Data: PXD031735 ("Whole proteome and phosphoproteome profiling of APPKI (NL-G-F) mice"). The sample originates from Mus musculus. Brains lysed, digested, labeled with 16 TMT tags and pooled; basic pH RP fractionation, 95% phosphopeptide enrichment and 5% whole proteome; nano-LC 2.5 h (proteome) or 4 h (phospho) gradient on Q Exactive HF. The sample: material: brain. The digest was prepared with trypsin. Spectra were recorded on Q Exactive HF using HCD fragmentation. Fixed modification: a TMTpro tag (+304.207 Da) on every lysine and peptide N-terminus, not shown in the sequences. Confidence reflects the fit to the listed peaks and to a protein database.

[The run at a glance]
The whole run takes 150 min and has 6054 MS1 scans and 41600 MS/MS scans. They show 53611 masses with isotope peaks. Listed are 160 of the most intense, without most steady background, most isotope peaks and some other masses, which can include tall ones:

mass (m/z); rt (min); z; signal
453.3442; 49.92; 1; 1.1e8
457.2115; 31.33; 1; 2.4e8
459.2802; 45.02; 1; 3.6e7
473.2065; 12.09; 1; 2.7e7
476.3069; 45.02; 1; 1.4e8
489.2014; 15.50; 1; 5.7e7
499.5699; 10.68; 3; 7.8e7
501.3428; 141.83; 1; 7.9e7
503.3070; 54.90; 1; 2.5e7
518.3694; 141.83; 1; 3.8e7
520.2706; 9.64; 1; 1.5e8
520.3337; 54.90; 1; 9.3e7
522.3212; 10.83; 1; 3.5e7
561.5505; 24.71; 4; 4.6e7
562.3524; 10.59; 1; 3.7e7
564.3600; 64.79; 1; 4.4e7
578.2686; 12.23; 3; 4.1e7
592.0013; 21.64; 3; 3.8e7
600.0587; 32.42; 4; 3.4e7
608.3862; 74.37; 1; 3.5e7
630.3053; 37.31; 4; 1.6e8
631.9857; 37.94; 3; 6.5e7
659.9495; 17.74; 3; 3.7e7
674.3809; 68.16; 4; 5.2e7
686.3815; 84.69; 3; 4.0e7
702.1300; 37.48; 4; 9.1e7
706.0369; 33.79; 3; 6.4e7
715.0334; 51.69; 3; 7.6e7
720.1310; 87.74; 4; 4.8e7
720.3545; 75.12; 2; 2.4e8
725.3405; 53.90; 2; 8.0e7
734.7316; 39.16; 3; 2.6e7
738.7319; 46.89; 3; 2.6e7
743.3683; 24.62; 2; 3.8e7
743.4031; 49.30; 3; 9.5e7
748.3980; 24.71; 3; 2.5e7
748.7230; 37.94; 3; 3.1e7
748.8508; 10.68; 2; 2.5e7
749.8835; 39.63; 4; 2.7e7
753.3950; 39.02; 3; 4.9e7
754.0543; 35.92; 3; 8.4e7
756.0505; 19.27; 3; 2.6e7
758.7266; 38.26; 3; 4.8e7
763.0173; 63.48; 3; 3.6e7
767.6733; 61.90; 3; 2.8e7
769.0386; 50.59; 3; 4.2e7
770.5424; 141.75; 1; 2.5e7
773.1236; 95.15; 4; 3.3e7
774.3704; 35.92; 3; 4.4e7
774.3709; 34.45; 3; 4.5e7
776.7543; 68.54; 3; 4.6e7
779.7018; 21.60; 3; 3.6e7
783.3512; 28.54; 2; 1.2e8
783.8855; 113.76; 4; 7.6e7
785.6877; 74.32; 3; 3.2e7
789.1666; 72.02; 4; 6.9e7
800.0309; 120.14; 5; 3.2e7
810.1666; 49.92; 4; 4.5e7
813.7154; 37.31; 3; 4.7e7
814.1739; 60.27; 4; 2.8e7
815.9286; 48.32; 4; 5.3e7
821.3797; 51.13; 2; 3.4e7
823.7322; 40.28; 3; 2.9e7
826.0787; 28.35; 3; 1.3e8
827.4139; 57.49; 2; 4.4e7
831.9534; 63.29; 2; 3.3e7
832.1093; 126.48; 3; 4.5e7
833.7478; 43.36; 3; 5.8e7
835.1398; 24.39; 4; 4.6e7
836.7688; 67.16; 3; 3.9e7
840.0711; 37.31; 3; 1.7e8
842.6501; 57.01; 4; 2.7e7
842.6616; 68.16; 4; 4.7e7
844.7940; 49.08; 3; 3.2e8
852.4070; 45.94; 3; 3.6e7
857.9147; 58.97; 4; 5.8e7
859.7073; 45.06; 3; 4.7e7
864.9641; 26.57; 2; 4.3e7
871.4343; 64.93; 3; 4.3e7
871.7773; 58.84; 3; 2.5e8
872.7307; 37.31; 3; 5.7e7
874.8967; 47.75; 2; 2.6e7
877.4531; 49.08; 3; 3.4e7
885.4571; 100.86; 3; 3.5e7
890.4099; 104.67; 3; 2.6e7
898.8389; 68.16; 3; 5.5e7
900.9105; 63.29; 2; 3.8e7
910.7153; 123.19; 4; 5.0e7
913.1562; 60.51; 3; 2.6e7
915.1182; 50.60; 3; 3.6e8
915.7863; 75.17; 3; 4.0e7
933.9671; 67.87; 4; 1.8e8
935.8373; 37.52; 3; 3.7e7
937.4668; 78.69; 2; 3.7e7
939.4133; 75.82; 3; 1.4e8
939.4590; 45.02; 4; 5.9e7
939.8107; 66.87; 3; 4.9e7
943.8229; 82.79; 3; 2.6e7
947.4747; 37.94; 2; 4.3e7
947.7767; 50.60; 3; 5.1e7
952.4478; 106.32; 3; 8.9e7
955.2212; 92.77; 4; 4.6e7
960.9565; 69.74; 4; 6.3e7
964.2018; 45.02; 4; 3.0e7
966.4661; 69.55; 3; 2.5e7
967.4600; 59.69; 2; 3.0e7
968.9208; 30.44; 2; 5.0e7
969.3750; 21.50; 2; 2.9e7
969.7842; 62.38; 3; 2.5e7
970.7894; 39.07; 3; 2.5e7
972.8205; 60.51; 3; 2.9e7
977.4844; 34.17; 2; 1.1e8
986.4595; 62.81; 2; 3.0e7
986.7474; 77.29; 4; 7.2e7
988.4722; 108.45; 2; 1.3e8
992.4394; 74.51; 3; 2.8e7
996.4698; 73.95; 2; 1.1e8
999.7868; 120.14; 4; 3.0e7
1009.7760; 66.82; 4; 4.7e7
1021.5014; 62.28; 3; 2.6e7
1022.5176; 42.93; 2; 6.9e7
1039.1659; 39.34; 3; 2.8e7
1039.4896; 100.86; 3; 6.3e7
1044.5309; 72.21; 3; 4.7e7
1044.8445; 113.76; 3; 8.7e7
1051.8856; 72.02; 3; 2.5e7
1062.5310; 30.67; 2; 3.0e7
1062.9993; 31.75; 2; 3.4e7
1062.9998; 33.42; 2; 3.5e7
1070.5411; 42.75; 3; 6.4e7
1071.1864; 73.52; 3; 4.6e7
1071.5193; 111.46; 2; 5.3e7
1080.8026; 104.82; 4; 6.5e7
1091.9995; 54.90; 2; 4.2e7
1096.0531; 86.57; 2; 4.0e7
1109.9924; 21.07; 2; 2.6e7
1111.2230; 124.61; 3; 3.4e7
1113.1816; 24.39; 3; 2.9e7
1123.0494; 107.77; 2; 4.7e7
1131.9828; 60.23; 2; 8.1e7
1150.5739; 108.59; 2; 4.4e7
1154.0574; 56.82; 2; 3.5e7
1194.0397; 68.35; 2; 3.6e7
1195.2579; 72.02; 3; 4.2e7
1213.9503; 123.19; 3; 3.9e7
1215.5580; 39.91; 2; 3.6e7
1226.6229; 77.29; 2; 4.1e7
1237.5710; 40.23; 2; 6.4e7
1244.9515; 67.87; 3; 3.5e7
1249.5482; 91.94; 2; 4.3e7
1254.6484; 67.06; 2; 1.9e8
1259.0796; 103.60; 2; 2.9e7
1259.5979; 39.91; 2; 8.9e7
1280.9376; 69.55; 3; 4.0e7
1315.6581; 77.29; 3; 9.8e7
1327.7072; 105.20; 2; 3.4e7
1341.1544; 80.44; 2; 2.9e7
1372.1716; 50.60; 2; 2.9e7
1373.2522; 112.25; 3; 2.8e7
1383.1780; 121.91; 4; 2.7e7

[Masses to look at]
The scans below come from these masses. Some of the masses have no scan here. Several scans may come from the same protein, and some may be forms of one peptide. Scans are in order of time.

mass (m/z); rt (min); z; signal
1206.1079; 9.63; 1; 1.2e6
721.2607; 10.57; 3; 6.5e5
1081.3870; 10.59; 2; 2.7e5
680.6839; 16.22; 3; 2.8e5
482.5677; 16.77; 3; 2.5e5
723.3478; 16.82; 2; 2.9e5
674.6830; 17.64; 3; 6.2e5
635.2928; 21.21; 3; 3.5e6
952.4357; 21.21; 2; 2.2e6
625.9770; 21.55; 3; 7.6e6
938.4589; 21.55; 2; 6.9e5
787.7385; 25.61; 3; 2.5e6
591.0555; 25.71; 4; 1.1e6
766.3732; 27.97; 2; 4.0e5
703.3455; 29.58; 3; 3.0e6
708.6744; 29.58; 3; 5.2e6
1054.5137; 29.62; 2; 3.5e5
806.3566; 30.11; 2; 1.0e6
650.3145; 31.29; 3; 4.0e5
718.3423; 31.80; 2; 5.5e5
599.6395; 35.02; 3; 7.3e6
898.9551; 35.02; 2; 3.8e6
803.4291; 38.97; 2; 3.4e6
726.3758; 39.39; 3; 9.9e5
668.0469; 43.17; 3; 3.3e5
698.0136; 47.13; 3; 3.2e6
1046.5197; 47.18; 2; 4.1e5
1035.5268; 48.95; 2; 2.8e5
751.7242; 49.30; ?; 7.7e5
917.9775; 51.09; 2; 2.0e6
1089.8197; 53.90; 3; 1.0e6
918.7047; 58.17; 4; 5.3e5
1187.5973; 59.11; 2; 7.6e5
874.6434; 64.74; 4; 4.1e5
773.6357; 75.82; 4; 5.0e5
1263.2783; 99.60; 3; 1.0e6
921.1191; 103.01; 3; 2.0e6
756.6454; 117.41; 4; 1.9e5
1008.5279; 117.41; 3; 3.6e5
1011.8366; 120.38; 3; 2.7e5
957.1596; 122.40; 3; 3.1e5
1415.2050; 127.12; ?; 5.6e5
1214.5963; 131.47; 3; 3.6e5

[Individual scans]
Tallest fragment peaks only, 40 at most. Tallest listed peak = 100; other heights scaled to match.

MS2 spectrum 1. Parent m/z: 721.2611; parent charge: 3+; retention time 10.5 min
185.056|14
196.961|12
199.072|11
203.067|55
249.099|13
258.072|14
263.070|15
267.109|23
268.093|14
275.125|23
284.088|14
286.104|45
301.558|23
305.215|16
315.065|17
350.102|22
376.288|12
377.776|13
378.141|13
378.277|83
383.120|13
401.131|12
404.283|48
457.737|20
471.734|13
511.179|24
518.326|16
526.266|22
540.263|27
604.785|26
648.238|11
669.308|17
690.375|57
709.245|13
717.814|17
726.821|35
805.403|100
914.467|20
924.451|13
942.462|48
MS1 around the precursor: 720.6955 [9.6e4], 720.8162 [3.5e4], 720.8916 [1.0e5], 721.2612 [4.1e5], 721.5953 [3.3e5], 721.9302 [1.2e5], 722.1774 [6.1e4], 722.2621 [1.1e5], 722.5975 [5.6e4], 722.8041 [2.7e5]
Candidates, best first: {"VNGDDHHEEDM(+15.99)DM(+15.99)S(+79.97)D": 0.99}
Identified fragments: 203.067 = y2-H3PO4, 249.099 = internal HE-H2O, 263.070 = internal DM(+15.99), 267.109 = internal HE, 275.125 = internal HH, 305.215 = intact tag, 350.102 = y3-H3PO4, 376.288 = a1, 404.283 = b1, 471.734 = b6^2, 511.179 = internal HEED, 518.326 = b2, 540.263 = b7^2, 604.785 = b8^2, 669.308 = b9^2, 690.375 = b4, 717.814 = b10-H2O^2, 726.821 = b10^2, 805.403 = b5, 914.467 = a6, 924.451 = b6-H2O, 942.462 = b6

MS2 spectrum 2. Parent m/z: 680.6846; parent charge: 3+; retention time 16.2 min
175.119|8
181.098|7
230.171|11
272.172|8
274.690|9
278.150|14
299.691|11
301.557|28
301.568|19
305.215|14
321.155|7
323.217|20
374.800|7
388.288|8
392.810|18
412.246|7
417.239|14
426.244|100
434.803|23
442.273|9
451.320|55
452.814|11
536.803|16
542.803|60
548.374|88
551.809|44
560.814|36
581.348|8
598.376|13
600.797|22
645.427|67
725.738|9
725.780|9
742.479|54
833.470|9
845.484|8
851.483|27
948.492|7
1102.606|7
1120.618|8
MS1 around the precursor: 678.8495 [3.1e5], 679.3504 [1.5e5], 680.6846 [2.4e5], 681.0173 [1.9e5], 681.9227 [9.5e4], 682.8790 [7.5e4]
Candidates, best first: {"HRPSS(+79.97)PAT(+79.97)PPPK": 0.90, "HRPS(+79.97)SPAT(+79.97)PPPK": 0.05}
Identified fragments (first sequence): 274.690 = y2^2, 299.691 = b2^2, 305.215 = intact tag, 323.217 = y3^2, 426.244 = b5-H3PO4^2, 442.273 = b1, 451.320 = y1, 548.374 = y2, 581.348 = b2-NH3, 598.376 = b2, 600.797 = b8-H3PO4^2, 645.427 = y3, 742.479 = y4, 851.483 = b5-H3PO4

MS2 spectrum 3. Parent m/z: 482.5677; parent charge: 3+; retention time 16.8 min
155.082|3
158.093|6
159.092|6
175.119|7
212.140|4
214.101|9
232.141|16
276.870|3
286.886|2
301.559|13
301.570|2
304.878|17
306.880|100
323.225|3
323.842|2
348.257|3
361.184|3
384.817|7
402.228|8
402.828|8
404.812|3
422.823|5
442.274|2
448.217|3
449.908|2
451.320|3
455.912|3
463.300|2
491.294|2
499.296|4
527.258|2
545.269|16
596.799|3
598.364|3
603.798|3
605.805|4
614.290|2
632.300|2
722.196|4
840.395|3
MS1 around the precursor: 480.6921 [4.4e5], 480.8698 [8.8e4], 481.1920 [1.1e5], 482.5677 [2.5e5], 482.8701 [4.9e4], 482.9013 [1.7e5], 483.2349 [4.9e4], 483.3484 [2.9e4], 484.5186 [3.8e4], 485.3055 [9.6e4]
Candidates, best first: {"WS(+79.97)RSPSEGR": 0.55, "WSRS(+79.97)PSEGR": 0.45}
Identified fragments (first sequence): 158.093 = y1-NH3, 159.092 = imm W, 175.119 = y1, 232.141 = y2, 361.184 = y3, 402.228 = b4-H3PO4^2, 448.217 = y4, 449.908 = prec-H3PO4^3, 463.300 = a1, 491.294 = b1, 527.258 = y5-H2O, 545.269 = y5, 614.290 = y6-H2O, 632.300 = y6

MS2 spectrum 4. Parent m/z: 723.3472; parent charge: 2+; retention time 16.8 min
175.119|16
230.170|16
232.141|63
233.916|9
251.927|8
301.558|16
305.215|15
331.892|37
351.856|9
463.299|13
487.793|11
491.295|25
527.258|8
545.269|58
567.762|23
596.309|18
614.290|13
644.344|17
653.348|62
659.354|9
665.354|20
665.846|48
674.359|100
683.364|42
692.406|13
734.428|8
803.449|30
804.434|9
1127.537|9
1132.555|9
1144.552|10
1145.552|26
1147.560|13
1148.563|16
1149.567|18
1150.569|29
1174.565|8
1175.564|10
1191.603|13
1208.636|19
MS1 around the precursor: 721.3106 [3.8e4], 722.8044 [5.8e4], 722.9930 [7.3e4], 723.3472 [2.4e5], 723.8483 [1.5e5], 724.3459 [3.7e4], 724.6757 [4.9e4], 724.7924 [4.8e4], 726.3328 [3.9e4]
Candidates, best first: {"WSRS(+79.97)PSEGR": 0.95}
Identified fragments: 175.119 = y1, 232.141 = y2, 305.215 = intact tag, 463.299 = a1, 491.295 = b1, 527.258 = y5-H2O, 545.269 = y5, 614.290 = y6-H3PO4, 674.359 = prec-H3PO4^2, 734.428 = b3, 803.449 = b4-H3PO4

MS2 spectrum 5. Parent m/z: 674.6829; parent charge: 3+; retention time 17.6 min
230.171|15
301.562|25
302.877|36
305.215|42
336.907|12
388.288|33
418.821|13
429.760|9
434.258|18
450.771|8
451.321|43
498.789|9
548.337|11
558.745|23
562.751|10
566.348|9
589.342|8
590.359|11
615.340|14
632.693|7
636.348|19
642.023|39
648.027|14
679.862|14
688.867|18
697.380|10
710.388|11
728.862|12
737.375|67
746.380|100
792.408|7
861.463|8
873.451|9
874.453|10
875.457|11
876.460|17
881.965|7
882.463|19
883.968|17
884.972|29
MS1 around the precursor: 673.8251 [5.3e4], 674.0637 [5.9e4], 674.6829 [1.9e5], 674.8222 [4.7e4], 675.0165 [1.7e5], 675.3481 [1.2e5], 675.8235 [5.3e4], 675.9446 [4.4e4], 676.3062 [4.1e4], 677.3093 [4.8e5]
Candidates, best first: {"ERPGRYPS(+79.97)EDK": 0.99}
Identified fragments: 305.215 = intact tag, 434.258 = b1, 450.771 = b5^2, 451.321 = y1, 548.337 = y2-H2O, 566.348 = y2, 590.359 = b2, 615.340 = b8-H3PO4^2, 642.023 = prec-H3PO4^3, 679.862 = b9-H3PO4^2, 737.375 = b10-H3PO4^2, 861.463 = y5-H3PO4

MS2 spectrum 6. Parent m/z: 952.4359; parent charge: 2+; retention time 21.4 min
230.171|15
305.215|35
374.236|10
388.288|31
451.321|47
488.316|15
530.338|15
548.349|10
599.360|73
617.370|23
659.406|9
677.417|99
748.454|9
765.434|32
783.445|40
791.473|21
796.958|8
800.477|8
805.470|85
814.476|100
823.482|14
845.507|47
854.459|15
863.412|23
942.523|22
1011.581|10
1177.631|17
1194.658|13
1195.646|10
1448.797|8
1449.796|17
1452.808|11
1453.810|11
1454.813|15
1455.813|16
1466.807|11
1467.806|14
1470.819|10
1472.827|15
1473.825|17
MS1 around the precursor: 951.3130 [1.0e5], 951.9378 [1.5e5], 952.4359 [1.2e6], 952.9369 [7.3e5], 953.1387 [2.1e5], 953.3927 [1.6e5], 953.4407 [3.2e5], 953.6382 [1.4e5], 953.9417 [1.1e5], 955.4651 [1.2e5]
Candidates, best first: {"S(+79.97)RS(+79.97)PS(+79.97)PAPEK": 0.95}
Identified fragments: 305.215 = intact tag, 451.321 = y1, 530.338 = b2-H3PO4, 659.406 = y3-H2O, 677.417 = y3, 748.454 = y4, 845.507 = y5, 1011.581 = y7-H3PO4

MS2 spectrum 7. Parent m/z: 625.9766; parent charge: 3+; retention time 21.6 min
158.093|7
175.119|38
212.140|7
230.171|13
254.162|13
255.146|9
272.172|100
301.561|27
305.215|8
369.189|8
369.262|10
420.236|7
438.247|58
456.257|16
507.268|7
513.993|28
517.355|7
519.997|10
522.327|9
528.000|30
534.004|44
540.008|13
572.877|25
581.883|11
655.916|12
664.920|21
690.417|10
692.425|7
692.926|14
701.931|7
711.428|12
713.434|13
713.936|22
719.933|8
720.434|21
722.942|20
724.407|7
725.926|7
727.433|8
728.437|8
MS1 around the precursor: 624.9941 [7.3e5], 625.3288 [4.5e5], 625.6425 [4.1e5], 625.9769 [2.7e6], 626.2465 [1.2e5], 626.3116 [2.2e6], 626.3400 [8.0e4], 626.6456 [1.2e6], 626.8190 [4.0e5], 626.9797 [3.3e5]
Candidates, best first: {"KLS(+79.97)RS(+79.97)PS(+79.97)PR": 0.95}
Identified fragments: 158.093 = y1-NH3, 175.119 = y1, 254.162 = y2-H2O, 255.146 = y2-NH3, 272.172 = y2, 305.215 = intact tag, 369.262 = b1^2, 438.247 = y4-H3PO4

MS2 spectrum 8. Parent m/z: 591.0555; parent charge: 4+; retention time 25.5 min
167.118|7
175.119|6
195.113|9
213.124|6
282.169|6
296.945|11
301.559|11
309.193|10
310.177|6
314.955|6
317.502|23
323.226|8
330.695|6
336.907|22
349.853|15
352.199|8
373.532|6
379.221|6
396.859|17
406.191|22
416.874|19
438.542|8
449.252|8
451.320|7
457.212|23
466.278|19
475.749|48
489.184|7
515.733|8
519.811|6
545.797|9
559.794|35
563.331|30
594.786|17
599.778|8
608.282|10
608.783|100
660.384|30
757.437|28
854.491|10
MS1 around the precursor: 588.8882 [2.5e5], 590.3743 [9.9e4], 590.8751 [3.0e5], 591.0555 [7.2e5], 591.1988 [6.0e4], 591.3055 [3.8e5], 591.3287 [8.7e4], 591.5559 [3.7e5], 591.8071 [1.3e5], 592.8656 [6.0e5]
Candidates, best first: {"RRS(+79.97)PS(+79.97)PAPPPPPPPPPPR": 0.99}
Identified fragments: 167.118 = internal PP-CO, 175.119 = y1, 195.113 = internal PP, 282.169 = y5^2, 330.695 = y6^2, 352.199 = y3-NH3, 379.221 = y7^2, 406.191 = b7^3, 438.542 = b8^3, 449.252 = y4-NH3, 466.278 = y4, 475.749 = b5-H3PO4^2, 515.733 = b5-H2O^2, 559.794 = b7-H3PO4^2, 563.331 = y5, 599.778 = b7-H2O^2, 608.783 = b7^2, 660.384 = y6, 757.437 = y7, 854.491 = y8

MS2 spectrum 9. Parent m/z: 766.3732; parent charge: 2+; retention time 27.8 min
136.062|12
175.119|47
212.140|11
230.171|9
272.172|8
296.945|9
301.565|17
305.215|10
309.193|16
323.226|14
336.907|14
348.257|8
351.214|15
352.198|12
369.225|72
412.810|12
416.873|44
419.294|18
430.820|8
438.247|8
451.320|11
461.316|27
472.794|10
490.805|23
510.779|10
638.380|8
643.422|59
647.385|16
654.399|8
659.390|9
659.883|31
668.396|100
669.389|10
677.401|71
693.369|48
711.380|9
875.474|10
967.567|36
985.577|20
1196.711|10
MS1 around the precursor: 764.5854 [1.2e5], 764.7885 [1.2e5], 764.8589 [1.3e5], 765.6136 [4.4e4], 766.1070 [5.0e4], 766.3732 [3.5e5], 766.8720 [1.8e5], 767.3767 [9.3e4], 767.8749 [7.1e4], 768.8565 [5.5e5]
Candidates, best first: {"RLS(+79.97)PSAS(+79.97)PPR": 0.98}
Identified fragments: 175.119 = y1, 272.172 = y2, 305.215 = intact tag, 351.214 = y3-H2O, 352.198 = y3-NH3, 369.225 = y3, 438.247 = y4-H3PO4, 461.316 = b1, 643.422 = b3-H3PO4, 693.369 = y7-H3PO4

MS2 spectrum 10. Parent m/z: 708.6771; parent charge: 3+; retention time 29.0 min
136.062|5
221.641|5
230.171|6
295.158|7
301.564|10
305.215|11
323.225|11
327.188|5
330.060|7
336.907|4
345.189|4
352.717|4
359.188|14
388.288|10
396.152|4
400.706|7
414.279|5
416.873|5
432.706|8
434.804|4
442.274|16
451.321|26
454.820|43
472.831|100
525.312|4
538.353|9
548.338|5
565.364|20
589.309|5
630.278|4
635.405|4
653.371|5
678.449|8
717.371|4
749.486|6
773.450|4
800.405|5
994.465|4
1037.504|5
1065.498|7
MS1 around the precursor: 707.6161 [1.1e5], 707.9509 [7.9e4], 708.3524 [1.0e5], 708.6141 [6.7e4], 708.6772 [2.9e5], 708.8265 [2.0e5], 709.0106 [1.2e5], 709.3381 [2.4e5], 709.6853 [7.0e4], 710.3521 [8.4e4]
Candidates, best first: {"HM(+15.99)QM(+15.99)SS(+79.97)QEALNK": 0.50, "HM(+15.99)QM(+15.99)S(+79.97)SQEALNK": 0.45}
Identified fragments (first sequence): 221.641 = b1^2, 295.158 = b2^2, 305.215 = intact tag, 359.188 = b3^2, 414.279 = a1, 432.706 = b4^2, 442.274 = b1, 451.321 = y1, 525.312 = b2-CH4SO, 548.338 = y2-NH3, 565.364 = y2, 589.309 = b2, 653.371 = b3-CH4SO, 678.449 = y3, 717.371 = b3, 749.486 = y4, 800.405 = b4-CH4SO

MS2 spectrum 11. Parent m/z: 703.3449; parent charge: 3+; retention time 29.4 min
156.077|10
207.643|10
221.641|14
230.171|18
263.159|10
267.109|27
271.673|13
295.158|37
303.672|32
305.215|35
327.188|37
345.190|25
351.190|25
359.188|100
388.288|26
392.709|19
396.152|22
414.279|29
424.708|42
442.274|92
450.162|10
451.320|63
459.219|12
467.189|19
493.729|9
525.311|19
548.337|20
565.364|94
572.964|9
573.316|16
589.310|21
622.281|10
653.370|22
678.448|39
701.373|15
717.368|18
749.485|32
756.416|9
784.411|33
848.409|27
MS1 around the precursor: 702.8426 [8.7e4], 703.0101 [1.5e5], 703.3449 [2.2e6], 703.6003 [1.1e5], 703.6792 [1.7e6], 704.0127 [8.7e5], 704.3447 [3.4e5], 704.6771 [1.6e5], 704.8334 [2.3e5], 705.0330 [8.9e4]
Candidates, best first: {"HM(+15.99)QMS(+79.97)SQEALNK": 0.85, "HM(+15.99)QMSS(+79.97)QEALNK": 0.10}
Identified fragments (first sequence): 221.641 = b1^2, 295.158 = b2^2, 305.215 = intact tag, 359.188 = b3^2, 414.279 = a1, 424.708 = b4^2, 442.274 = b1, 451.320 = y1, 459.219 = b5-H3PO4^2, 525.311 = b2-CH4SO, 548.337 = y2-NH3, 565.364 = y2, 589.310 = b2, 653.370 = b3-CH4SO, 678.448 = y3, 717.368 = b3, 749.485 = y4, 784.411 = b4-CH4SO, 848.409 = b4

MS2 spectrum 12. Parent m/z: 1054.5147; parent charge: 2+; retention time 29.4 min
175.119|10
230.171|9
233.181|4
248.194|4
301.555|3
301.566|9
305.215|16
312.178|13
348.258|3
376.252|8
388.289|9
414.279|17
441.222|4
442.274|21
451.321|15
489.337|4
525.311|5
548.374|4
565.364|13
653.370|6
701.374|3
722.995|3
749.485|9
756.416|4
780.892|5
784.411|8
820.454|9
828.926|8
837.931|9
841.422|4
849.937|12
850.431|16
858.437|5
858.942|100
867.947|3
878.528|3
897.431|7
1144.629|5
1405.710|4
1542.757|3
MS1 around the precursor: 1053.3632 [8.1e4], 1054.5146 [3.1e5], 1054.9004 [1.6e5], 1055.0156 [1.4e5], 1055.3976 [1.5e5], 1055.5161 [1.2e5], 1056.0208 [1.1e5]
The same neutral mass as scan 11, at another charge and at about the same time. A modification may sit on another residue here, which would move the fragments between the two sites. The peaks in common include scan 11's b1, y1, y2 and y4.
Candidates, best first: {"HMQM(+15.99)S(+79.97)SQEALNK": 0.55, "HMQM(+15.99)SS(+79.97)QEALNK": 0.40}
Identified fragments (first sequence): 305.215 = intact tag, 414.279 = a1, 442.274 = b1, 451.321 = y1, 565.364 = y2, 701.374 = b3, 749.485 = y4, 784.411 = b4-CH4SO, 878.528 = y5

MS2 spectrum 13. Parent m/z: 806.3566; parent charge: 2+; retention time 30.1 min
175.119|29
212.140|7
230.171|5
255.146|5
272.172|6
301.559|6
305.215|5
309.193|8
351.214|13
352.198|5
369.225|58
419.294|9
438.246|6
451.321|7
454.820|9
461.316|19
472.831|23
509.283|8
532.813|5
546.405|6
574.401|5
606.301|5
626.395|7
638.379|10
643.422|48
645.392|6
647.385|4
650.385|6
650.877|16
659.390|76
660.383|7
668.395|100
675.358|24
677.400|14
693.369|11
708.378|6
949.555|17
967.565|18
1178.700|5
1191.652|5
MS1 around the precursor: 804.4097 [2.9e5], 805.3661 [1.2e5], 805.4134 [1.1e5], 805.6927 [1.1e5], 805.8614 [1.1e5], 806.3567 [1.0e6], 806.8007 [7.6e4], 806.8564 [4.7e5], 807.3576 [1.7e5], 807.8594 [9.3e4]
Relative to scan 9, this peptide measures about 79.97 Da heavier. The peaks in common include scan 9's b1, y1, y2 and y3.
Candidates, best first: {"RLS(+79.97)PS(+79.97)AS(+79.97)PPR": 0.98}
Identified fragments: 175.119 = y1, 255.146 = y2-NH3, 272.172 = y2, 305.215 = intact tag, 351.214 = y3-H2O, 352.198 = y3-NH3, 369.225 = y3, 438.246 = y4-H3PO4, 461.316 = b1, 509.283 = y5-H3PO4, 546.405 = a2, 574.401 = b2, 643.422 = b3-H3PO4

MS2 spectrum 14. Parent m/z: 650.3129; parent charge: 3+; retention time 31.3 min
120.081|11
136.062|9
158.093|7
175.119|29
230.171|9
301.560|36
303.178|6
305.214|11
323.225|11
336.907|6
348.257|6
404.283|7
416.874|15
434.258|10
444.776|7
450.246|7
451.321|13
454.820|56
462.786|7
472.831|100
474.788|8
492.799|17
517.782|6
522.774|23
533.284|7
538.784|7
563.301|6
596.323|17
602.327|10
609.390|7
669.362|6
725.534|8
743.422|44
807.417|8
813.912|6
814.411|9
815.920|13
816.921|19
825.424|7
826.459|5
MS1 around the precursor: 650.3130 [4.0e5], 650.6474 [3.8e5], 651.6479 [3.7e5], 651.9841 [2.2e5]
Candidates, best first: {"EEQNRT(+79.97)PLM(+15.99)FQR": 0.99}
Identified fragments: 120.081 = imm F, 158.093 = y1-NH3, 175.119 = y1, 303.178 = y2, 305.214 = intact tag, 434.258 = b1, 450.246 = y3, 522.774 = b6-H3PO4^2, 533.284 = y4-CH4SO, 563.301 = b2, 743.422 = y6-CH4SO, 807.417 = y6

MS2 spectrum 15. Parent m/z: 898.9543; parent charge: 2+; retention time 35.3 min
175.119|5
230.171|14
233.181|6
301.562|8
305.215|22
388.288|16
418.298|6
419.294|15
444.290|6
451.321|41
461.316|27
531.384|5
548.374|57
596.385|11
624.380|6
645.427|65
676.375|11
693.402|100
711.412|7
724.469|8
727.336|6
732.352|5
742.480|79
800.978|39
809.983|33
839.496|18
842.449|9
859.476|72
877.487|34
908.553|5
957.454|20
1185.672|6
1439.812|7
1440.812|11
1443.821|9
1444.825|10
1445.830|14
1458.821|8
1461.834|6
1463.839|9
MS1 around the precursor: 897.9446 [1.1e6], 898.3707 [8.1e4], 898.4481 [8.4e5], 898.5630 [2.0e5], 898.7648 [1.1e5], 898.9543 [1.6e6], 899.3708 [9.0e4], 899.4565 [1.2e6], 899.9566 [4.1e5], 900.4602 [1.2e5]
Candidates, best first: {"RYS(+79.97)PS(+79.97)PPPK": 0.99}
Identified fragments: 305.215 = intact tag, 451.321 = y1, 461.316 = b1, 548.374 = y2, 596.385 = a2, 624.380 = b2, 645.427 = y3, 693.402 = b3-H3PO4, 724.469 = y4-H2O, 742.480 = y4, 908.553 = y6-H3PO4, 957.454 = b5-H3PO4

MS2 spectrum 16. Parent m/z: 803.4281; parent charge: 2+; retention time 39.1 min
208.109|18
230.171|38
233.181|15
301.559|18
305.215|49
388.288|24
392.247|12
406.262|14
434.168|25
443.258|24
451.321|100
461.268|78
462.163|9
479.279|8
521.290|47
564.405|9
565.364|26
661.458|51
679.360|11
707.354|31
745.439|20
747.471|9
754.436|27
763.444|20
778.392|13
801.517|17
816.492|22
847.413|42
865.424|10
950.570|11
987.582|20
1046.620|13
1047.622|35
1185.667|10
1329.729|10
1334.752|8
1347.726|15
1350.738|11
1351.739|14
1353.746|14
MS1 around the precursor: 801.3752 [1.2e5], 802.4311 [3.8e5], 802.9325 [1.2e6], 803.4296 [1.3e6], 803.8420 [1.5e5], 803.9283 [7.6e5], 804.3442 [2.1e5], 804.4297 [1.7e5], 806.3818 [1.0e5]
Candidates, best first: {"TDGEAS(+79.97)PLK": 0.99}
Identified fragments: 305.215 = intact tag, 406.262 = b1, 451.321 = y1, 521.290 = b2, 564.405 = y2, 661.458 = y3, 679.360 = a4, 707.354 = b4, 754.436 = prec-H3PO4^2, 778.392 = b5, 801.517 = y5-H3PO4, 847.413 = b6-H3PO4, 987.582 = y7-H3PO4

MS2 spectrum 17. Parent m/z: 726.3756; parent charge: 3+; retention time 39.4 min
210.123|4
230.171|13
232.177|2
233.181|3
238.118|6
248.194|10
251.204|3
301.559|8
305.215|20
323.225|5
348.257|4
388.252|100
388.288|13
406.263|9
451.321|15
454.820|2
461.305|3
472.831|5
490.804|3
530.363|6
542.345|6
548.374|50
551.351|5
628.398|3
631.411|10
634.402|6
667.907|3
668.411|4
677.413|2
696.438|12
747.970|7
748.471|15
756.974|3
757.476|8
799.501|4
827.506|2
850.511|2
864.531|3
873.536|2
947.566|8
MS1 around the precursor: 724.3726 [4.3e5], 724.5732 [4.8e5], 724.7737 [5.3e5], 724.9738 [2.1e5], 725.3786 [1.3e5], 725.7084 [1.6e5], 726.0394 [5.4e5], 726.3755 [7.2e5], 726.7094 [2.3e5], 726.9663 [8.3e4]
Candidates, best first: {"TPNNPGNPS(+79.97)NPGPPK at M+1": 0.75, "other": 0.25}
Identified fragments: 305.215 = intact tag, 406.263 = b1, 451.321 = y1, 530.363 = y2-H2O, 548.374 = y2, 628.398 = y3-NH3, 799.501 = y5

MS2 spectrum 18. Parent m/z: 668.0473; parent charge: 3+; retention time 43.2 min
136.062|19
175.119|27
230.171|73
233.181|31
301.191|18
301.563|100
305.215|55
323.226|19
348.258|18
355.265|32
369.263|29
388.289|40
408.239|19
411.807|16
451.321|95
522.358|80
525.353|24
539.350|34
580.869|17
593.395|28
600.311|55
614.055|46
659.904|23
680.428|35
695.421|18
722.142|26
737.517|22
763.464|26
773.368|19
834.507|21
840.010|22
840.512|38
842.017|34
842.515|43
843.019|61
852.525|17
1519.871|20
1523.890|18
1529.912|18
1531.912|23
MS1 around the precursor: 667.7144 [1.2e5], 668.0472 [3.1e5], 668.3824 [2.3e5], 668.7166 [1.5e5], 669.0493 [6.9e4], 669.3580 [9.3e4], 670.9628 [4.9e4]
Candidates, best first: {"KLSS(+79.97)AM(+15.99)SAAK": 0.50, "KLS(+79.97)SAM(+15.99)SAAK": 0.45}
Identified fragments (first sequence): 305.215 = intact tag, 369.263 = b1^2, 451.321 = y1, 522.358 = y2, 539.350 = b5-H3PO4^2, 593.395 = y3, 680.428 = y4, 737.517 = b1, 763.464 = y5-CH4SO, 834.507 = y6-CH4SO

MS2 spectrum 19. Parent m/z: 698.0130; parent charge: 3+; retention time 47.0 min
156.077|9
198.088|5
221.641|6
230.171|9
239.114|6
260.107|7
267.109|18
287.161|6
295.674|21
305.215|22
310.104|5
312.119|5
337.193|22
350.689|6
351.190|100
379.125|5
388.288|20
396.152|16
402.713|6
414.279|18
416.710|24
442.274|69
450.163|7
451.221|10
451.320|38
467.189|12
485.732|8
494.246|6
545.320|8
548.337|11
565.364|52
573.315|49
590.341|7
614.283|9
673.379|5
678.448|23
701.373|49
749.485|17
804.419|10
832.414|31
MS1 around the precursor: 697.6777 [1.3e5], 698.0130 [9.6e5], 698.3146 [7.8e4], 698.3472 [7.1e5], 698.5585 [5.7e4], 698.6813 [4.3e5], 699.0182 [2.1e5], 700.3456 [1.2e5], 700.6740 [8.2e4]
Compared with scan 11, this peptide measures about 16.00 Da lighter. Shared peaks include scan 11's b1, b1^2, y1, y2, y3 and y4. Shifted by that mass, divided by the ion's charge: that scan's b2 to 573.315, b2^2 to 287.161, b3 to 701.373, b3^2 to 351.190, b4 to 832.414.
Candidates, best first: {"HMQMS(+79.97)SQEALNK": 0.90, "HMQMSS(+79.97)QEALNK": 0.10}
Identified fragments (first sequence): 221.641 = b1^2, 260.107 = internal MQ, 287.161 = b2^2, 305.215 = intact tag, 351.190 = b3^2, 414.279 = a1, 416.710 = b4^2, 442.274 = b1, 451.221 = b5-H3PO4^2, 451.320 = y1, 545.320 = a2, 548.337 = y2-NH3, 565.364 = y2, 573.315 = b2, 673.379 = a3, 678.448 = y3, 701.373 = b3, 749.485 = y4, 804.419 = a4, 832.414 = b4

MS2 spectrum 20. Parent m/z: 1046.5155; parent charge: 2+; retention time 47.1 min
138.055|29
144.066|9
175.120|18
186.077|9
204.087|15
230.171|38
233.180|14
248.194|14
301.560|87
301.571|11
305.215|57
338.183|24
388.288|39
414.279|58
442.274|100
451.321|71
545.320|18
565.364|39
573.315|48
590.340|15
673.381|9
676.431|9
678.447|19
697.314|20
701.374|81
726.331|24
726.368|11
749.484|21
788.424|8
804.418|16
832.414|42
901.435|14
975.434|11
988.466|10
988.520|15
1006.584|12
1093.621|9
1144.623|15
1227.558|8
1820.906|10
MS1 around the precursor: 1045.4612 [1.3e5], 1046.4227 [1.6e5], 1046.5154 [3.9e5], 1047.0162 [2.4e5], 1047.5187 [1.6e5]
Same neutral mass as scan 19, in a different charge state and at about the same time. The peaks in common include scan 19's b1, b2, b3, b4, y1, y2, y3 and y4.
Candidates, best first: {"HMQMS(+79.97)SQEALNK": 0.85, "HMQMSS(+79.97)QEALNK": 0.15}
Identified fragments (first sequence): 305.215 = intact tag, 414.279 = a1, 442.274 = b1, 451.321 = y1, 545.320 = a2, 565.364 = y2, 573.315 = b2, 673.381 = a3, 678.447 = y3, 701.374 = b3, 749.484 = y4, 804.418 = a4, 832.414 = b4, 901.435 = b5-H3PO4, 988.466 = b6-H3PO4, 1006.584 = y6, 1093.621 = y7

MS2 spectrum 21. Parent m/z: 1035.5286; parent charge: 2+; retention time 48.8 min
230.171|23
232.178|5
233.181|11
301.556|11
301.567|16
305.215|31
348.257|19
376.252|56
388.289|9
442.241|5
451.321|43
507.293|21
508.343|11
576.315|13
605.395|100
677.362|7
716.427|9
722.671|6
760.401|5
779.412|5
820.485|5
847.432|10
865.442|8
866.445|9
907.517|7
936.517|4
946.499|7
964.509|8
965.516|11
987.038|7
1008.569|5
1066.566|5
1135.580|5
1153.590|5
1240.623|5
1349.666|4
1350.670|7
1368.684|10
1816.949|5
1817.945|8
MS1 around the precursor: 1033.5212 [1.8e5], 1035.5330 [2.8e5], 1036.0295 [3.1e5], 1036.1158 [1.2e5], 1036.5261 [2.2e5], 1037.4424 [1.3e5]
Candidates, best first: {"AMS(+79.97)TTSVTSSQPGK": 0.85, "AMST(+79.97)TSVTSSQPGK": 0.05}
Identified fragments (first sequence): 305.215 = intact tag, 348.257 = a1, 376.252 = b1, 451.321 = y1, 507.293 = b2, 508.343 = y2, 576.315 = b3-H3PO4, 605.395 = y3, 677.362 = b4-H3PO4, 716.427 = y4-NH3, 820.485 = y5, 865.442 = b6-H3PO4, 866.445 = b6-H3PO4 isotope, 907.517 = y6, 964.509 = b7-H3PO4, 1008.569 = y7

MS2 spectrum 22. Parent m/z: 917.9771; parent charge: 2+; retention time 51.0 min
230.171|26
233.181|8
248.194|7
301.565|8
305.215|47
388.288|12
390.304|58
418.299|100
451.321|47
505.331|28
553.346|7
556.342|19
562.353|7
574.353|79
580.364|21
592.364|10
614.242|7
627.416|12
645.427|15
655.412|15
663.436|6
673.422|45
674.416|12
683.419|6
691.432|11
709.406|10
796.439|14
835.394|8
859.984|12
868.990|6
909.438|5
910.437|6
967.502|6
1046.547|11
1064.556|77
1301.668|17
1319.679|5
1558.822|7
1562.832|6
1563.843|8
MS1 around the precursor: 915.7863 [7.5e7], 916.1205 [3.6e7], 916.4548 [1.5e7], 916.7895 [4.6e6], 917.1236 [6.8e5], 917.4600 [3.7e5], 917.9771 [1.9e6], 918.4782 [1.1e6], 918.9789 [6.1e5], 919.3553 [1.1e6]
Candidates, best first: {"ISS(+79.97)VPGNSEEK": 0.99}
Identified fragments: 305.215 = intact tag, 390.304 = a1, 418.299 = b1, 451.321 = y1, 505.331 = b2, 562.353 = y2-H2O, 574.353 = b3-H3PO4, 580.364 = y2, 614.242 = internal PGNSEE, 673.422 = b4-H3PO4, 709.406 = y3, 796.439 = y4, 868.990 = prec-H3PO4^2, 967.502 = y6, 1046.547 = y7-H2O, 1064.556 = y7, 1319.679 = y10-H3PO4

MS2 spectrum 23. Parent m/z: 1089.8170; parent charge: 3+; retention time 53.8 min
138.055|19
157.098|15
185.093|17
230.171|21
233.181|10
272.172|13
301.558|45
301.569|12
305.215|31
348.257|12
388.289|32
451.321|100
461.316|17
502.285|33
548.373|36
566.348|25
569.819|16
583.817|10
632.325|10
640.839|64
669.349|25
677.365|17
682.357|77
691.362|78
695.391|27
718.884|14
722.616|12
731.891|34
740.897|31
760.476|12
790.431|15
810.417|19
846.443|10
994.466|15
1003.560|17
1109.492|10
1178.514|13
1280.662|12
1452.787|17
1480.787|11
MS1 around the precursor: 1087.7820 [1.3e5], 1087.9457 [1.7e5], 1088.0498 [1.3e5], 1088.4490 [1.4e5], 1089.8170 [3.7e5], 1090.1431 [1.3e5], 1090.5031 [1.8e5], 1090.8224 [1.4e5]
Candidates, best first: {"RNNVTNYNTVVEANS(+79.97)DS(+79.97)DDEDK": 0.99}
Identified fragments: 305.215 = intact tag, 451.321 = y1, 461.316 = b1, 502.285 = b6^2, 566.348 = y2, 583.817 = b7^2, 632.325 = b8-NH3^2, 640.839 = b8^2, 682.357 = b9-H2O^2, 691.362 = b9^2, 695.391 = y3, 731.891 = b10-H2O^2, 740.897 = b10^2, 790.431 = b11^2, 810.417 = y4, 846.443 = b12-NH3^2, 994.466 = y6-H3PO4, 1003.560 = b6, 1109.492 = y7-H3PO4, 1280.662 = b8, 1452.787 = a10, 1480.787 = b10

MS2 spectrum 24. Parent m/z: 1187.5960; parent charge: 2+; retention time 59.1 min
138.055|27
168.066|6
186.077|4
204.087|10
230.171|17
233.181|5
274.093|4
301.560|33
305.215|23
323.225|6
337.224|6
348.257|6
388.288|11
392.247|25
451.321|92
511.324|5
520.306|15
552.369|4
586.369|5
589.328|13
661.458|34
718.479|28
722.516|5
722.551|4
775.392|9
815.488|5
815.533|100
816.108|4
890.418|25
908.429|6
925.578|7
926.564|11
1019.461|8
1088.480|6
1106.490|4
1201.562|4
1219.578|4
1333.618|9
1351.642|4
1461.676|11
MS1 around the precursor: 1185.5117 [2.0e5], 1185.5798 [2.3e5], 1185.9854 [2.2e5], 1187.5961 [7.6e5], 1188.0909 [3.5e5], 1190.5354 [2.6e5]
Candidates, best first: {"SQS(+79.97)GEDESLNQPGPIK": 0.95, "SQSGEDES(+79.97)LNQPGPIK": 0.05}
Identified fragments (first sequence): 305.215 = intact tag, 392.247 = b1, 451.321 = y1, 520.306 = b2, 589.328 = b3-H3PO4, 661.458 = y3, 718.479 = y4, 775.392 = b5-H3PO4, 815.533 = y5, 890.418 = b6-H3PO4, 926.564 = y6-NH3, 1019.461 = b7-H3PO4, 1106.490 = b8-H3PO4, 1219.578 = b9-H3PO4, 1333.618 = b10-H3PO4, 1461.676 = b11-H3PO4

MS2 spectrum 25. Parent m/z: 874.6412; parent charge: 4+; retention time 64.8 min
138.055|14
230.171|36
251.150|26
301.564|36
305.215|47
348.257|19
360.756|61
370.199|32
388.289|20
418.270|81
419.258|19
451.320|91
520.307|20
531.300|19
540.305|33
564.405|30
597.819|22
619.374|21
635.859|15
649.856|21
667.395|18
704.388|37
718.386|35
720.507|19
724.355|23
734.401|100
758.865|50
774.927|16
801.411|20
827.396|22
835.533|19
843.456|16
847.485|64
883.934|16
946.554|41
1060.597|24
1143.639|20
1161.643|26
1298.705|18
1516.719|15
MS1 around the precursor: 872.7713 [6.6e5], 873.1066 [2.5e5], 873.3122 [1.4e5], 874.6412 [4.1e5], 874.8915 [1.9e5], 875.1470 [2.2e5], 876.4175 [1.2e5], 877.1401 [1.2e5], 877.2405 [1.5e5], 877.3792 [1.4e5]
Candidates, best first: {"NTVDLVNTHHLHS(+79.97)S(+79.97)S(+79.97)DDEDDRLK": 0.95}
Identified fragments: 251.150 = internal HL, 305.215 = intact tag, 360.756 = y3^2, 418.270 = y4^2, 419.258 = b1, 451.320 = y1, 520.307 = b2, 531.300 = y6-H2O^2, 540.305 = y6^2, 564.405 = y2, 597.819 = y7^2, 619.374 = b3, 649.856 = b9^2, 718.386 = b10^2, 720.507 = y3, 734.401 = b4, 774.927 = b11^2, 835.533 = y4, 843.456 = b12^2, 847.485 = b5, 946.554 = b6, 1060.597 = b7, 1143.639 = b8-H2O, 1161.643 = b8, 1298.705 = b9

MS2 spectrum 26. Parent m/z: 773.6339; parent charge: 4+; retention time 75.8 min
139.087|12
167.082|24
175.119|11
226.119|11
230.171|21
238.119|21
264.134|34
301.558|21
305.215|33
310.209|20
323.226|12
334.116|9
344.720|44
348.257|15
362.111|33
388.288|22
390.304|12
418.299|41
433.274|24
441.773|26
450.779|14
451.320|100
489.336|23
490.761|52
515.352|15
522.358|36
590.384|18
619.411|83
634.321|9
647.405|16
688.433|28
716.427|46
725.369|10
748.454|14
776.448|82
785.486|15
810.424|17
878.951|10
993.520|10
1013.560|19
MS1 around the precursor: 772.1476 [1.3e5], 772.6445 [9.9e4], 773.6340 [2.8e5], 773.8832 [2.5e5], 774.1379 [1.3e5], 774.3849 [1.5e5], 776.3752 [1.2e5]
Candidates, best first: {"LATGEPAS(+79.97)PHDSLGHSGLPPS(+79.97)PAK": 0.90, "LATGEPASPHDS(+79.97)LGHSGLPPS(+79.97)PAK": 0.05}
Identified fragments (first sequence): 305.215 = intact tag, 310.209 = y3^2, 344.720 = y4-H3PO4^2, 362.111 = internal PPS(+79.97), 390.304 = a1, 418.299 = b1, 441.773 = y6-H3PO4^2, 451.320 = y1, 489.336 = b2, 490.761 = y6^2, 522.358 = y2, 590.384 = b3, 619.411 = y3, 647.405 = b4, 688.433 = y4-H3PO4, 725.369 = b12-H3PO4^2, 748.454 = a5, 776.448 = b5, 785.486 = y5-H3PO4, 810.424 = b14-H3PO4^2, 878.951 = b15-H3PO4^2, 1013.560 = b8-H3PO4

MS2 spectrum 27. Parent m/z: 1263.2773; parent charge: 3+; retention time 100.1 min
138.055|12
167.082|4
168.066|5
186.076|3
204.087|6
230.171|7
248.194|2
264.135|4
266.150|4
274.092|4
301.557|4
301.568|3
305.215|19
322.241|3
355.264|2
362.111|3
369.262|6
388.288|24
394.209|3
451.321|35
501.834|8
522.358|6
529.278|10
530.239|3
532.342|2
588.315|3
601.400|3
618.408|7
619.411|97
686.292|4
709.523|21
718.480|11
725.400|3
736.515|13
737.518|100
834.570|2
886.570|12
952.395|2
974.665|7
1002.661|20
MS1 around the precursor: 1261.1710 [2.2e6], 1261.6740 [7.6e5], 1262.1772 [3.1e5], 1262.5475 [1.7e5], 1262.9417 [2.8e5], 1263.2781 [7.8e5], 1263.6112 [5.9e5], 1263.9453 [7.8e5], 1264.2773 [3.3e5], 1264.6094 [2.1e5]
Candidates, best first: {"KPPAPPS(+79.97)PVQS(+79.97)QS(+79.97)PSTNWS(+79.97)PAVPAK": 0.20, "KPPAPPS(+79.97)PVQSQS(+79.97)PS(+79.97)TNWS(+79.97)PAVPAK": 0.20, "KPPAPPS(+79.97)PVQSQS(+79.97)PST(+79.97)NWS(+79.97)PAVPAK": 0.15, "KPPAPPS(+79.97)PVQS(+79.97)QSPS(+79.97)TNWS(+79.97)PAVPAK": 0.05, "other": 0.40}
Identified fragments (first sequence): 266.150 = internal PPA, 305.215 = intact tag, 362.111 = internal PPS(+79.97), 369.262 = b1^2, 451.321 = y1, 501.834 = b4^2, 522.358 = y2, 601.400 = y3-H2O, 619.411 = y3, 686.292 = internal PPS(+79.97)PVQ, 709.523 = a1, 718.480 = y4, 737.518 = b1, 834.570 = b2, 886.570 = y6, 974.665 = a4, 1002.661 = b4

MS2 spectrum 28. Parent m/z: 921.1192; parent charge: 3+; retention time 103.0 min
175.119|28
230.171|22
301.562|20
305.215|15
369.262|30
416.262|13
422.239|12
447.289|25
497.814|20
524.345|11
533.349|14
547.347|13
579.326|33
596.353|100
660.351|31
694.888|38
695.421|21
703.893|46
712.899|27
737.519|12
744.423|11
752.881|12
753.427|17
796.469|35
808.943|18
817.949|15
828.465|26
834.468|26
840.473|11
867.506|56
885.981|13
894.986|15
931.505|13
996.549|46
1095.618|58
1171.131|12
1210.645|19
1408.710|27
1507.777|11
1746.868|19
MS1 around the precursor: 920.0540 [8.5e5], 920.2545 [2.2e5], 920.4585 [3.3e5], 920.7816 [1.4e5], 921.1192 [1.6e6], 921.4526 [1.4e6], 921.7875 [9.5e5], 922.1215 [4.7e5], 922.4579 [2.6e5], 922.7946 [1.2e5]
Candidates, best first: {"KSS(+79.97)TVS(+79.97)EDVEATVPM(+15.99)LQR": 0.65, "KS(+79.97)STVS(+79.97)EDVEATVPM(+15.99)LQR": 0.25}
Identified fragments (first sequence): 175.119 = y1, 305.215 = intact tag, 369.262 = b1^2, 416.262 = y3, 447.289 = b3-H3PO4^2, 497.814 = b4-H3PO4^2, 547.347 = b5-H3PO4^2, 596.353 = y5-CH4SO, 660.351 = y5, 695.421 = y6-CH4SO, 737.519 = b1, 752.881 = b8-H3PO4^2, 796.469 = y7-CH4SO, 867.506 = y8-CH4SO, 931.505 = y8, 996.549 = y9-CH4SO, 1095.618 = y10-CH4SO, 1210.645 = y11-CH4SO

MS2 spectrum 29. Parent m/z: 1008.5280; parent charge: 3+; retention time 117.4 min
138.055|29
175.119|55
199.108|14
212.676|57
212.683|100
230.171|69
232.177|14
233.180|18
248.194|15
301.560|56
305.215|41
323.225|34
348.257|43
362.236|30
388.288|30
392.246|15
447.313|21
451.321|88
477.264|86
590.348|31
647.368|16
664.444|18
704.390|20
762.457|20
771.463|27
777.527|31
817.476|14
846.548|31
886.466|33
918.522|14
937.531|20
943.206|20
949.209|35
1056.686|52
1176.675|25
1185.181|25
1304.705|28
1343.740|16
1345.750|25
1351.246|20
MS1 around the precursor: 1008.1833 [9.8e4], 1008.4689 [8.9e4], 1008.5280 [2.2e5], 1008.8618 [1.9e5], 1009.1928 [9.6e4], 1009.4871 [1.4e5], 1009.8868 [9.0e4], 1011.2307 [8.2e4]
Candidates, best first: {"GDIGGLTSALDNQRS(+79.97)PLS(+79.97)LGKR": 0.85, "GDIGGLTS(+79.97)ALDNQRSPLS(+79.97)LGKR": 0.15}
Identified fragments (first sequence): 175.119 = y1, 305.215 = intact tag, 362.236 = b1, 477.264 = b2, 590.348 = b3, 647.368 = b4, 664.444 = y3, 704.390 = b5, 777.527 = y4, 817.476 = b6, 846.548 = y5-H3PO4, 886.466 = b15-H3PO4^2, 918.522 = b7, 1056.686 = y7-H3PO4, 1304.705 = b11

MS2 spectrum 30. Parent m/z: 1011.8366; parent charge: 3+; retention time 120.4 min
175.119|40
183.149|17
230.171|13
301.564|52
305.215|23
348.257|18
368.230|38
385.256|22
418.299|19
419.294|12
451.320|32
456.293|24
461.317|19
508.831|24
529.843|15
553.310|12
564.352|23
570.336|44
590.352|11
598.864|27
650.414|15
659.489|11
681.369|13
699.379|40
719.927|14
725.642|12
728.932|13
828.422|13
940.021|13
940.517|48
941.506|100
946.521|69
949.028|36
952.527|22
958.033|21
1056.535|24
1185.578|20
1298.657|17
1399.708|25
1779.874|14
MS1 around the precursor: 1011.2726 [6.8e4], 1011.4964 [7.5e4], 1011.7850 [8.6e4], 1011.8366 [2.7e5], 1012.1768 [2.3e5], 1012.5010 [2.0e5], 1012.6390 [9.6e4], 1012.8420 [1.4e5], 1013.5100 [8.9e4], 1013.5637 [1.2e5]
Candidates, best first: {"RLISQRS(+79.97)SLET(+79.97)LEDIEENAPLR": 0.60, "RLISQRS(+79.97)S(+79.97)LETLEDIEENAPLR": 0.30}
Identified fragments (first sequence): 175.119 = y1, 305.215 = intact tag, 368.230 = y3-NH3, 385.256 = y3, 456.293 = y4, 461.317 = b1, 529.843 = b6^2, 553.310 = y5-NH3, 564.352 = b7-H3PO4^2, 570.336 = y5, 659.489 = a3, 681.369 = y6-H2O, 699.379 = y6, 728.932 = b10-H3PO4^2, 828.422 = y7, 941.506 = y8, 1056.535 = y9, 1185.578 = y10, 1298.657 = y11

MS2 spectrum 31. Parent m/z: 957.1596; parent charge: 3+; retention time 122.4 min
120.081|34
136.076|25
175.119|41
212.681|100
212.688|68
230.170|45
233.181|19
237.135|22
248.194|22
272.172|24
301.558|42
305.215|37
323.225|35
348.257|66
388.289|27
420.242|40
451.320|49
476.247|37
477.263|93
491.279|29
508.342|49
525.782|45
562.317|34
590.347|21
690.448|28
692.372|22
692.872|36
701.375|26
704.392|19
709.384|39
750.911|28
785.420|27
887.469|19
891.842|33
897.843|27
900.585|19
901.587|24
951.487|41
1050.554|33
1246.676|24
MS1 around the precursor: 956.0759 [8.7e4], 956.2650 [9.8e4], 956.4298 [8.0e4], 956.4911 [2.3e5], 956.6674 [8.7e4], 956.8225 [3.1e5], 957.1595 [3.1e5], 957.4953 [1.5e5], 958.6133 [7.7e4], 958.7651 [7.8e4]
Candidates, best first: {"GDIGGLT(+79.97)SALDNQRSPLS(+79.97)LGK at M+2": 0.45, "GDIGGLTS(+79.97)ALDNQRSPLS(+79.97)LGK at M+2": 0.25, "GDIGGLTSALDNQRS(+79.97)PLS(+79.97)LGK at M+2": 0.20, "other": 0.10}
Identified fragments (first sequence): 305.215 = intact tag, 451.320 = y1, 477.263 = b2, 508.342 = y2, 590.347 = b3, 690.448 = y4-H3PO4, 704.392 = b5, 900.585 = y6-H3PO4, 901.587 = y6-H3PO4 isotope

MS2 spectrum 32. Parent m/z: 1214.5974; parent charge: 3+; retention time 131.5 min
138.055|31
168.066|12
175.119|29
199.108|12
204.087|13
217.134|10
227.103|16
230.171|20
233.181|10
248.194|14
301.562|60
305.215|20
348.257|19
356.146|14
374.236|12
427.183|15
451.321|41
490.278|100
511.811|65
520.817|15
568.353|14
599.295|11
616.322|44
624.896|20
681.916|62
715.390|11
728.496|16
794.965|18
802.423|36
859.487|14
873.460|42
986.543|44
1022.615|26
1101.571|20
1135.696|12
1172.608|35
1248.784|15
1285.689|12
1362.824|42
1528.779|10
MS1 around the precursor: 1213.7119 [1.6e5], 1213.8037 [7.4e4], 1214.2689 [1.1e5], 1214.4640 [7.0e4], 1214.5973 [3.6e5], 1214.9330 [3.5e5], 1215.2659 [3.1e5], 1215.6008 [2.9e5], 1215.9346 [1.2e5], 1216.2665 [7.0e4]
Candidates, best first: {"S(+79.97)KTDLLNPEEAEDQLADIASVGS(+79.97)PFAR": 0.90, "SKT(+79.97)DLLNPEEAEDQLADIASVGS(+79.97)PFAR": 0.10}
Identified fragments (first sequence): 175.119 = y1, 199.108 = internal PE-CO, 227.103 = internal PE, 305.215 = intact tag, 356.146 = internal PEE, 427.183 = internal PEEA, 490.278 = y4, 511.811 = b4-H3PO4^2, 568.353 = b5-H3PO4^2, 616.322 = y6-H3PO4, 624.896 = b6-H3PO4^2, 681.916 = b7-H3PO4^2, 715.390 = y7-H3PO4, 794.965 = b9-H3PO4^2, 802.423 = y8-H3PO4, 859.487 = b10-H3PO4^2, 873.460 = y9-H3PO4, 986.543 = y10-H3PO4, 1022.615 = b4-H3PO4, 1101.571 = y11-H3PO4, 1135.696 = b5-H3PO4, 1172.608 = y12-H3PO4, 1248.784 = b6-H3PO4, 1285.689 = y13-H3PO4, 1362.824 = b7-H3PO4, 1528.779 = y15-H3PO4

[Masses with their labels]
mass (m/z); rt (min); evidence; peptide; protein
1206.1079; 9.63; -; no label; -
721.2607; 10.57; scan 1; VNGDDHHEEDM(+15.99)DM(+15.99)S(+79.97)D; Srsf11
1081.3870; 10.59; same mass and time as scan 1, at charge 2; VNGDDHHEEDM(+15.99)DM(+15.99)S(+79.97)D; Srsf11
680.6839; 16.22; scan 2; HRPSS(+79.97)PAT(+79.97)PPPK (site uncertain); Srrm1
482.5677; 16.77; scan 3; WS(+79.97)RSPSEGR (site uncertain); Cacna1a
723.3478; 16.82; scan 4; WSRS(+79.97)PSEGR; Cacna1a
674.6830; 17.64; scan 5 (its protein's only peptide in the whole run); ERPGRYPS(+79.97)EDK; Lzts3 (rests on one peptide)
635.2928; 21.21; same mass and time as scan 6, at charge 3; S(+79.97)RS(+79.97)PS(+79.97)PAPEK; Srrm1
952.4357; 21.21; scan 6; S(+79.97)RS(+79.97)PS(+79.97)PAPEK; Srrm1
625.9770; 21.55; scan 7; KLS(+79.97)RS(+79.97)PS(+79.97)PR; Srsf11
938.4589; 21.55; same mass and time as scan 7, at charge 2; KLS(+79.97)RS(+79.97)PS(+79.97)PR; Srsf11
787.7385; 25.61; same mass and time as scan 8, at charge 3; RRS(+79.97)PS(+79.97)PAPPPPPPPPPPR; Srrm1
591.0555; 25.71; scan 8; RRS(+79.97)PS(+79.97)PAPPPPPPPPPPR; Srrm1
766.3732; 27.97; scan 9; RLS(+79.97)PSAS(+79.97)PPR; Srrm1
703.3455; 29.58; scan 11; HM(+15.99)QMS(+79.97)SQEALNK (site uncertain); Cacna1e
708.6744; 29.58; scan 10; HM(+15.99)QM(+15.99)SS(+79.97)QEALNK (site uncertain); Cacna1e
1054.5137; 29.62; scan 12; HMQM(+15.99)S(+79.97)SQEALNK (site uncertain); Cacna1e
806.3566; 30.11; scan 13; RLS(+79.97)PS(+79.97)AS(+79.97)PPR; Srrm1
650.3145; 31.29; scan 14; EEQNRT(+79.97)PLM(+15.99)FQR; Cacna1a
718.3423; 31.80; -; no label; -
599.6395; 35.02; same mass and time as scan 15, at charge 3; RYS(+79.97)PS(+79.97)PPPK; Srrm1
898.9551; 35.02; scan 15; RYS(+79.97)PS(+79.97)PPPK; Srrm1
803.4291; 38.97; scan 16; TDGEAS(+79.97)PLK; Cacna1e
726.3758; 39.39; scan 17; TPNNPGNPS(+79.97)NPGPPK at M+1 (uncertain); Cacna1a, if the peptide is right
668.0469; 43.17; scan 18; KLSS(+79.97)AM(+15.99)SAAK (site uncertain); Mdh1
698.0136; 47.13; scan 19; HMQMS(+79.97)SQEALNK (site uncertain); Cacna1e
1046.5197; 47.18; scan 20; HMQMS(+79.97)SQEALNK (site uncertain); Cacna1e
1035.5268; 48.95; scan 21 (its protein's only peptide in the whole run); AMS(+79.97)TTSVTSSQPGK (site uncertain); Dbnl (rests on one peptide)
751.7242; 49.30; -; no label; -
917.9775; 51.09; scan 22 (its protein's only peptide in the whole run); ISS(+79.97)VPGNSEEK; Kcnj3 (rests on one peptide)
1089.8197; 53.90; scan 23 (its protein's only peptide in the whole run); RNNVTNYNTVVEANS(+79.97)DS(+79.97)DDEDK; Zeb1 (rests on one peptide)
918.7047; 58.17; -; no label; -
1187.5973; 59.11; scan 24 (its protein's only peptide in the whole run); SQS(+79.97)GEDESLNQPGPIK (site uncertain); Pex1 (rests on one peptide)
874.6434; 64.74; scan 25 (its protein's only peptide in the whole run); NTVDLVNTHHLHS(+79.97)S(+79.97)S(+79.97)DDEDDRLK; Ppp6r1 (rests on one peptide)
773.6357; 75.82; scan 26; LATGEPAS(+79.97)PHDSLGHSGLPPS(+79.97)PAK (site uncertain); Cacna1a
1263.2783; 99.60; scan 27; KPPAPPS(+79.97)PVQS(+79.97)QS(+79.97)PSTNWS(+79.97)PAVPAK (only a guess); Srrm1, if the peptide is right
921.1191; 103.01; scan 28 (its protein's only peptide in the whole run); KSS(+79.97)TVS(+79.97)EDVEATVPM(+15.99)LQR (site uncertain); Lrrc8a (rests on one peptide)
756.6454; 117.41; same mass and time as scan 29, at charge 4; GDIGGLTSALDNQRS(+79.97)PLS(+79.97)LGKR (site uncertain); Cacna1e
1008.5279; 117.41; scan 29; GDIGGLTSALDNQRS(+79.97)PLS(+79.97)LGKR (site uncertain); Cacna1e
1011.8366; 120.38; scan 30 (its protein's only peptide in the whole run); RLISQRS(+79.97)SLET(+79.97)LEDIEENAPLR (site uncertain); Cables1 (rests on one peptide)
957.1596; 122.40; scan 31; GDIGGLT(+79.97)SALDNQRSPLS(+79.97)LGK at M+2 (site uncertain); Cacna1e
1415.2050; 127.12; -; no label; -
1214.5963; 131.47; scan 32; S(+79.97)KTDLLNPEEAEDQLADIASVGS(+79.97)PFAR (site uncertain); Cacna1a

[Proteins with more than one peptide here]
- Scans 1 and 7: 2 peptides of Serine and arginine-rich splicing factor 11 (Srsf11, E9Q6E5). These scans cover residues 392-400 and 497-511 of its 511 residues.
- Scans 2, 6, 8, 9, 13 and 15: 5 peptides of Serine/arginine repetitive matrix protein 1 (Srrm1, Q52KI8). These scans cover residues 207-216, 385-394, 397-408, 570-587 and 622-630 of its 946 residues. Scan 27 may belong here too.
- Scans 3, 4, 14, 26 and 32: 4 peptides of Voltage-dependent P/Q-type calcium channel subunit alpha-1A (Cacna1a, P97445). These scans cover residues 431-457, 1031-1054, 1930-1941 and 2197-2205 of its 2368 residues. Scan 17 may belong here too.
- Scans 10, 11, 12, 16, 19, 20, 29 and 31: 4 peptides of Voltage-dependent R-type calcium channel subunit alpha-1E (Cacna1e, Q61290). These scans cover residues 789-800, 859-880 and 1094-1102 of its 2272 residues.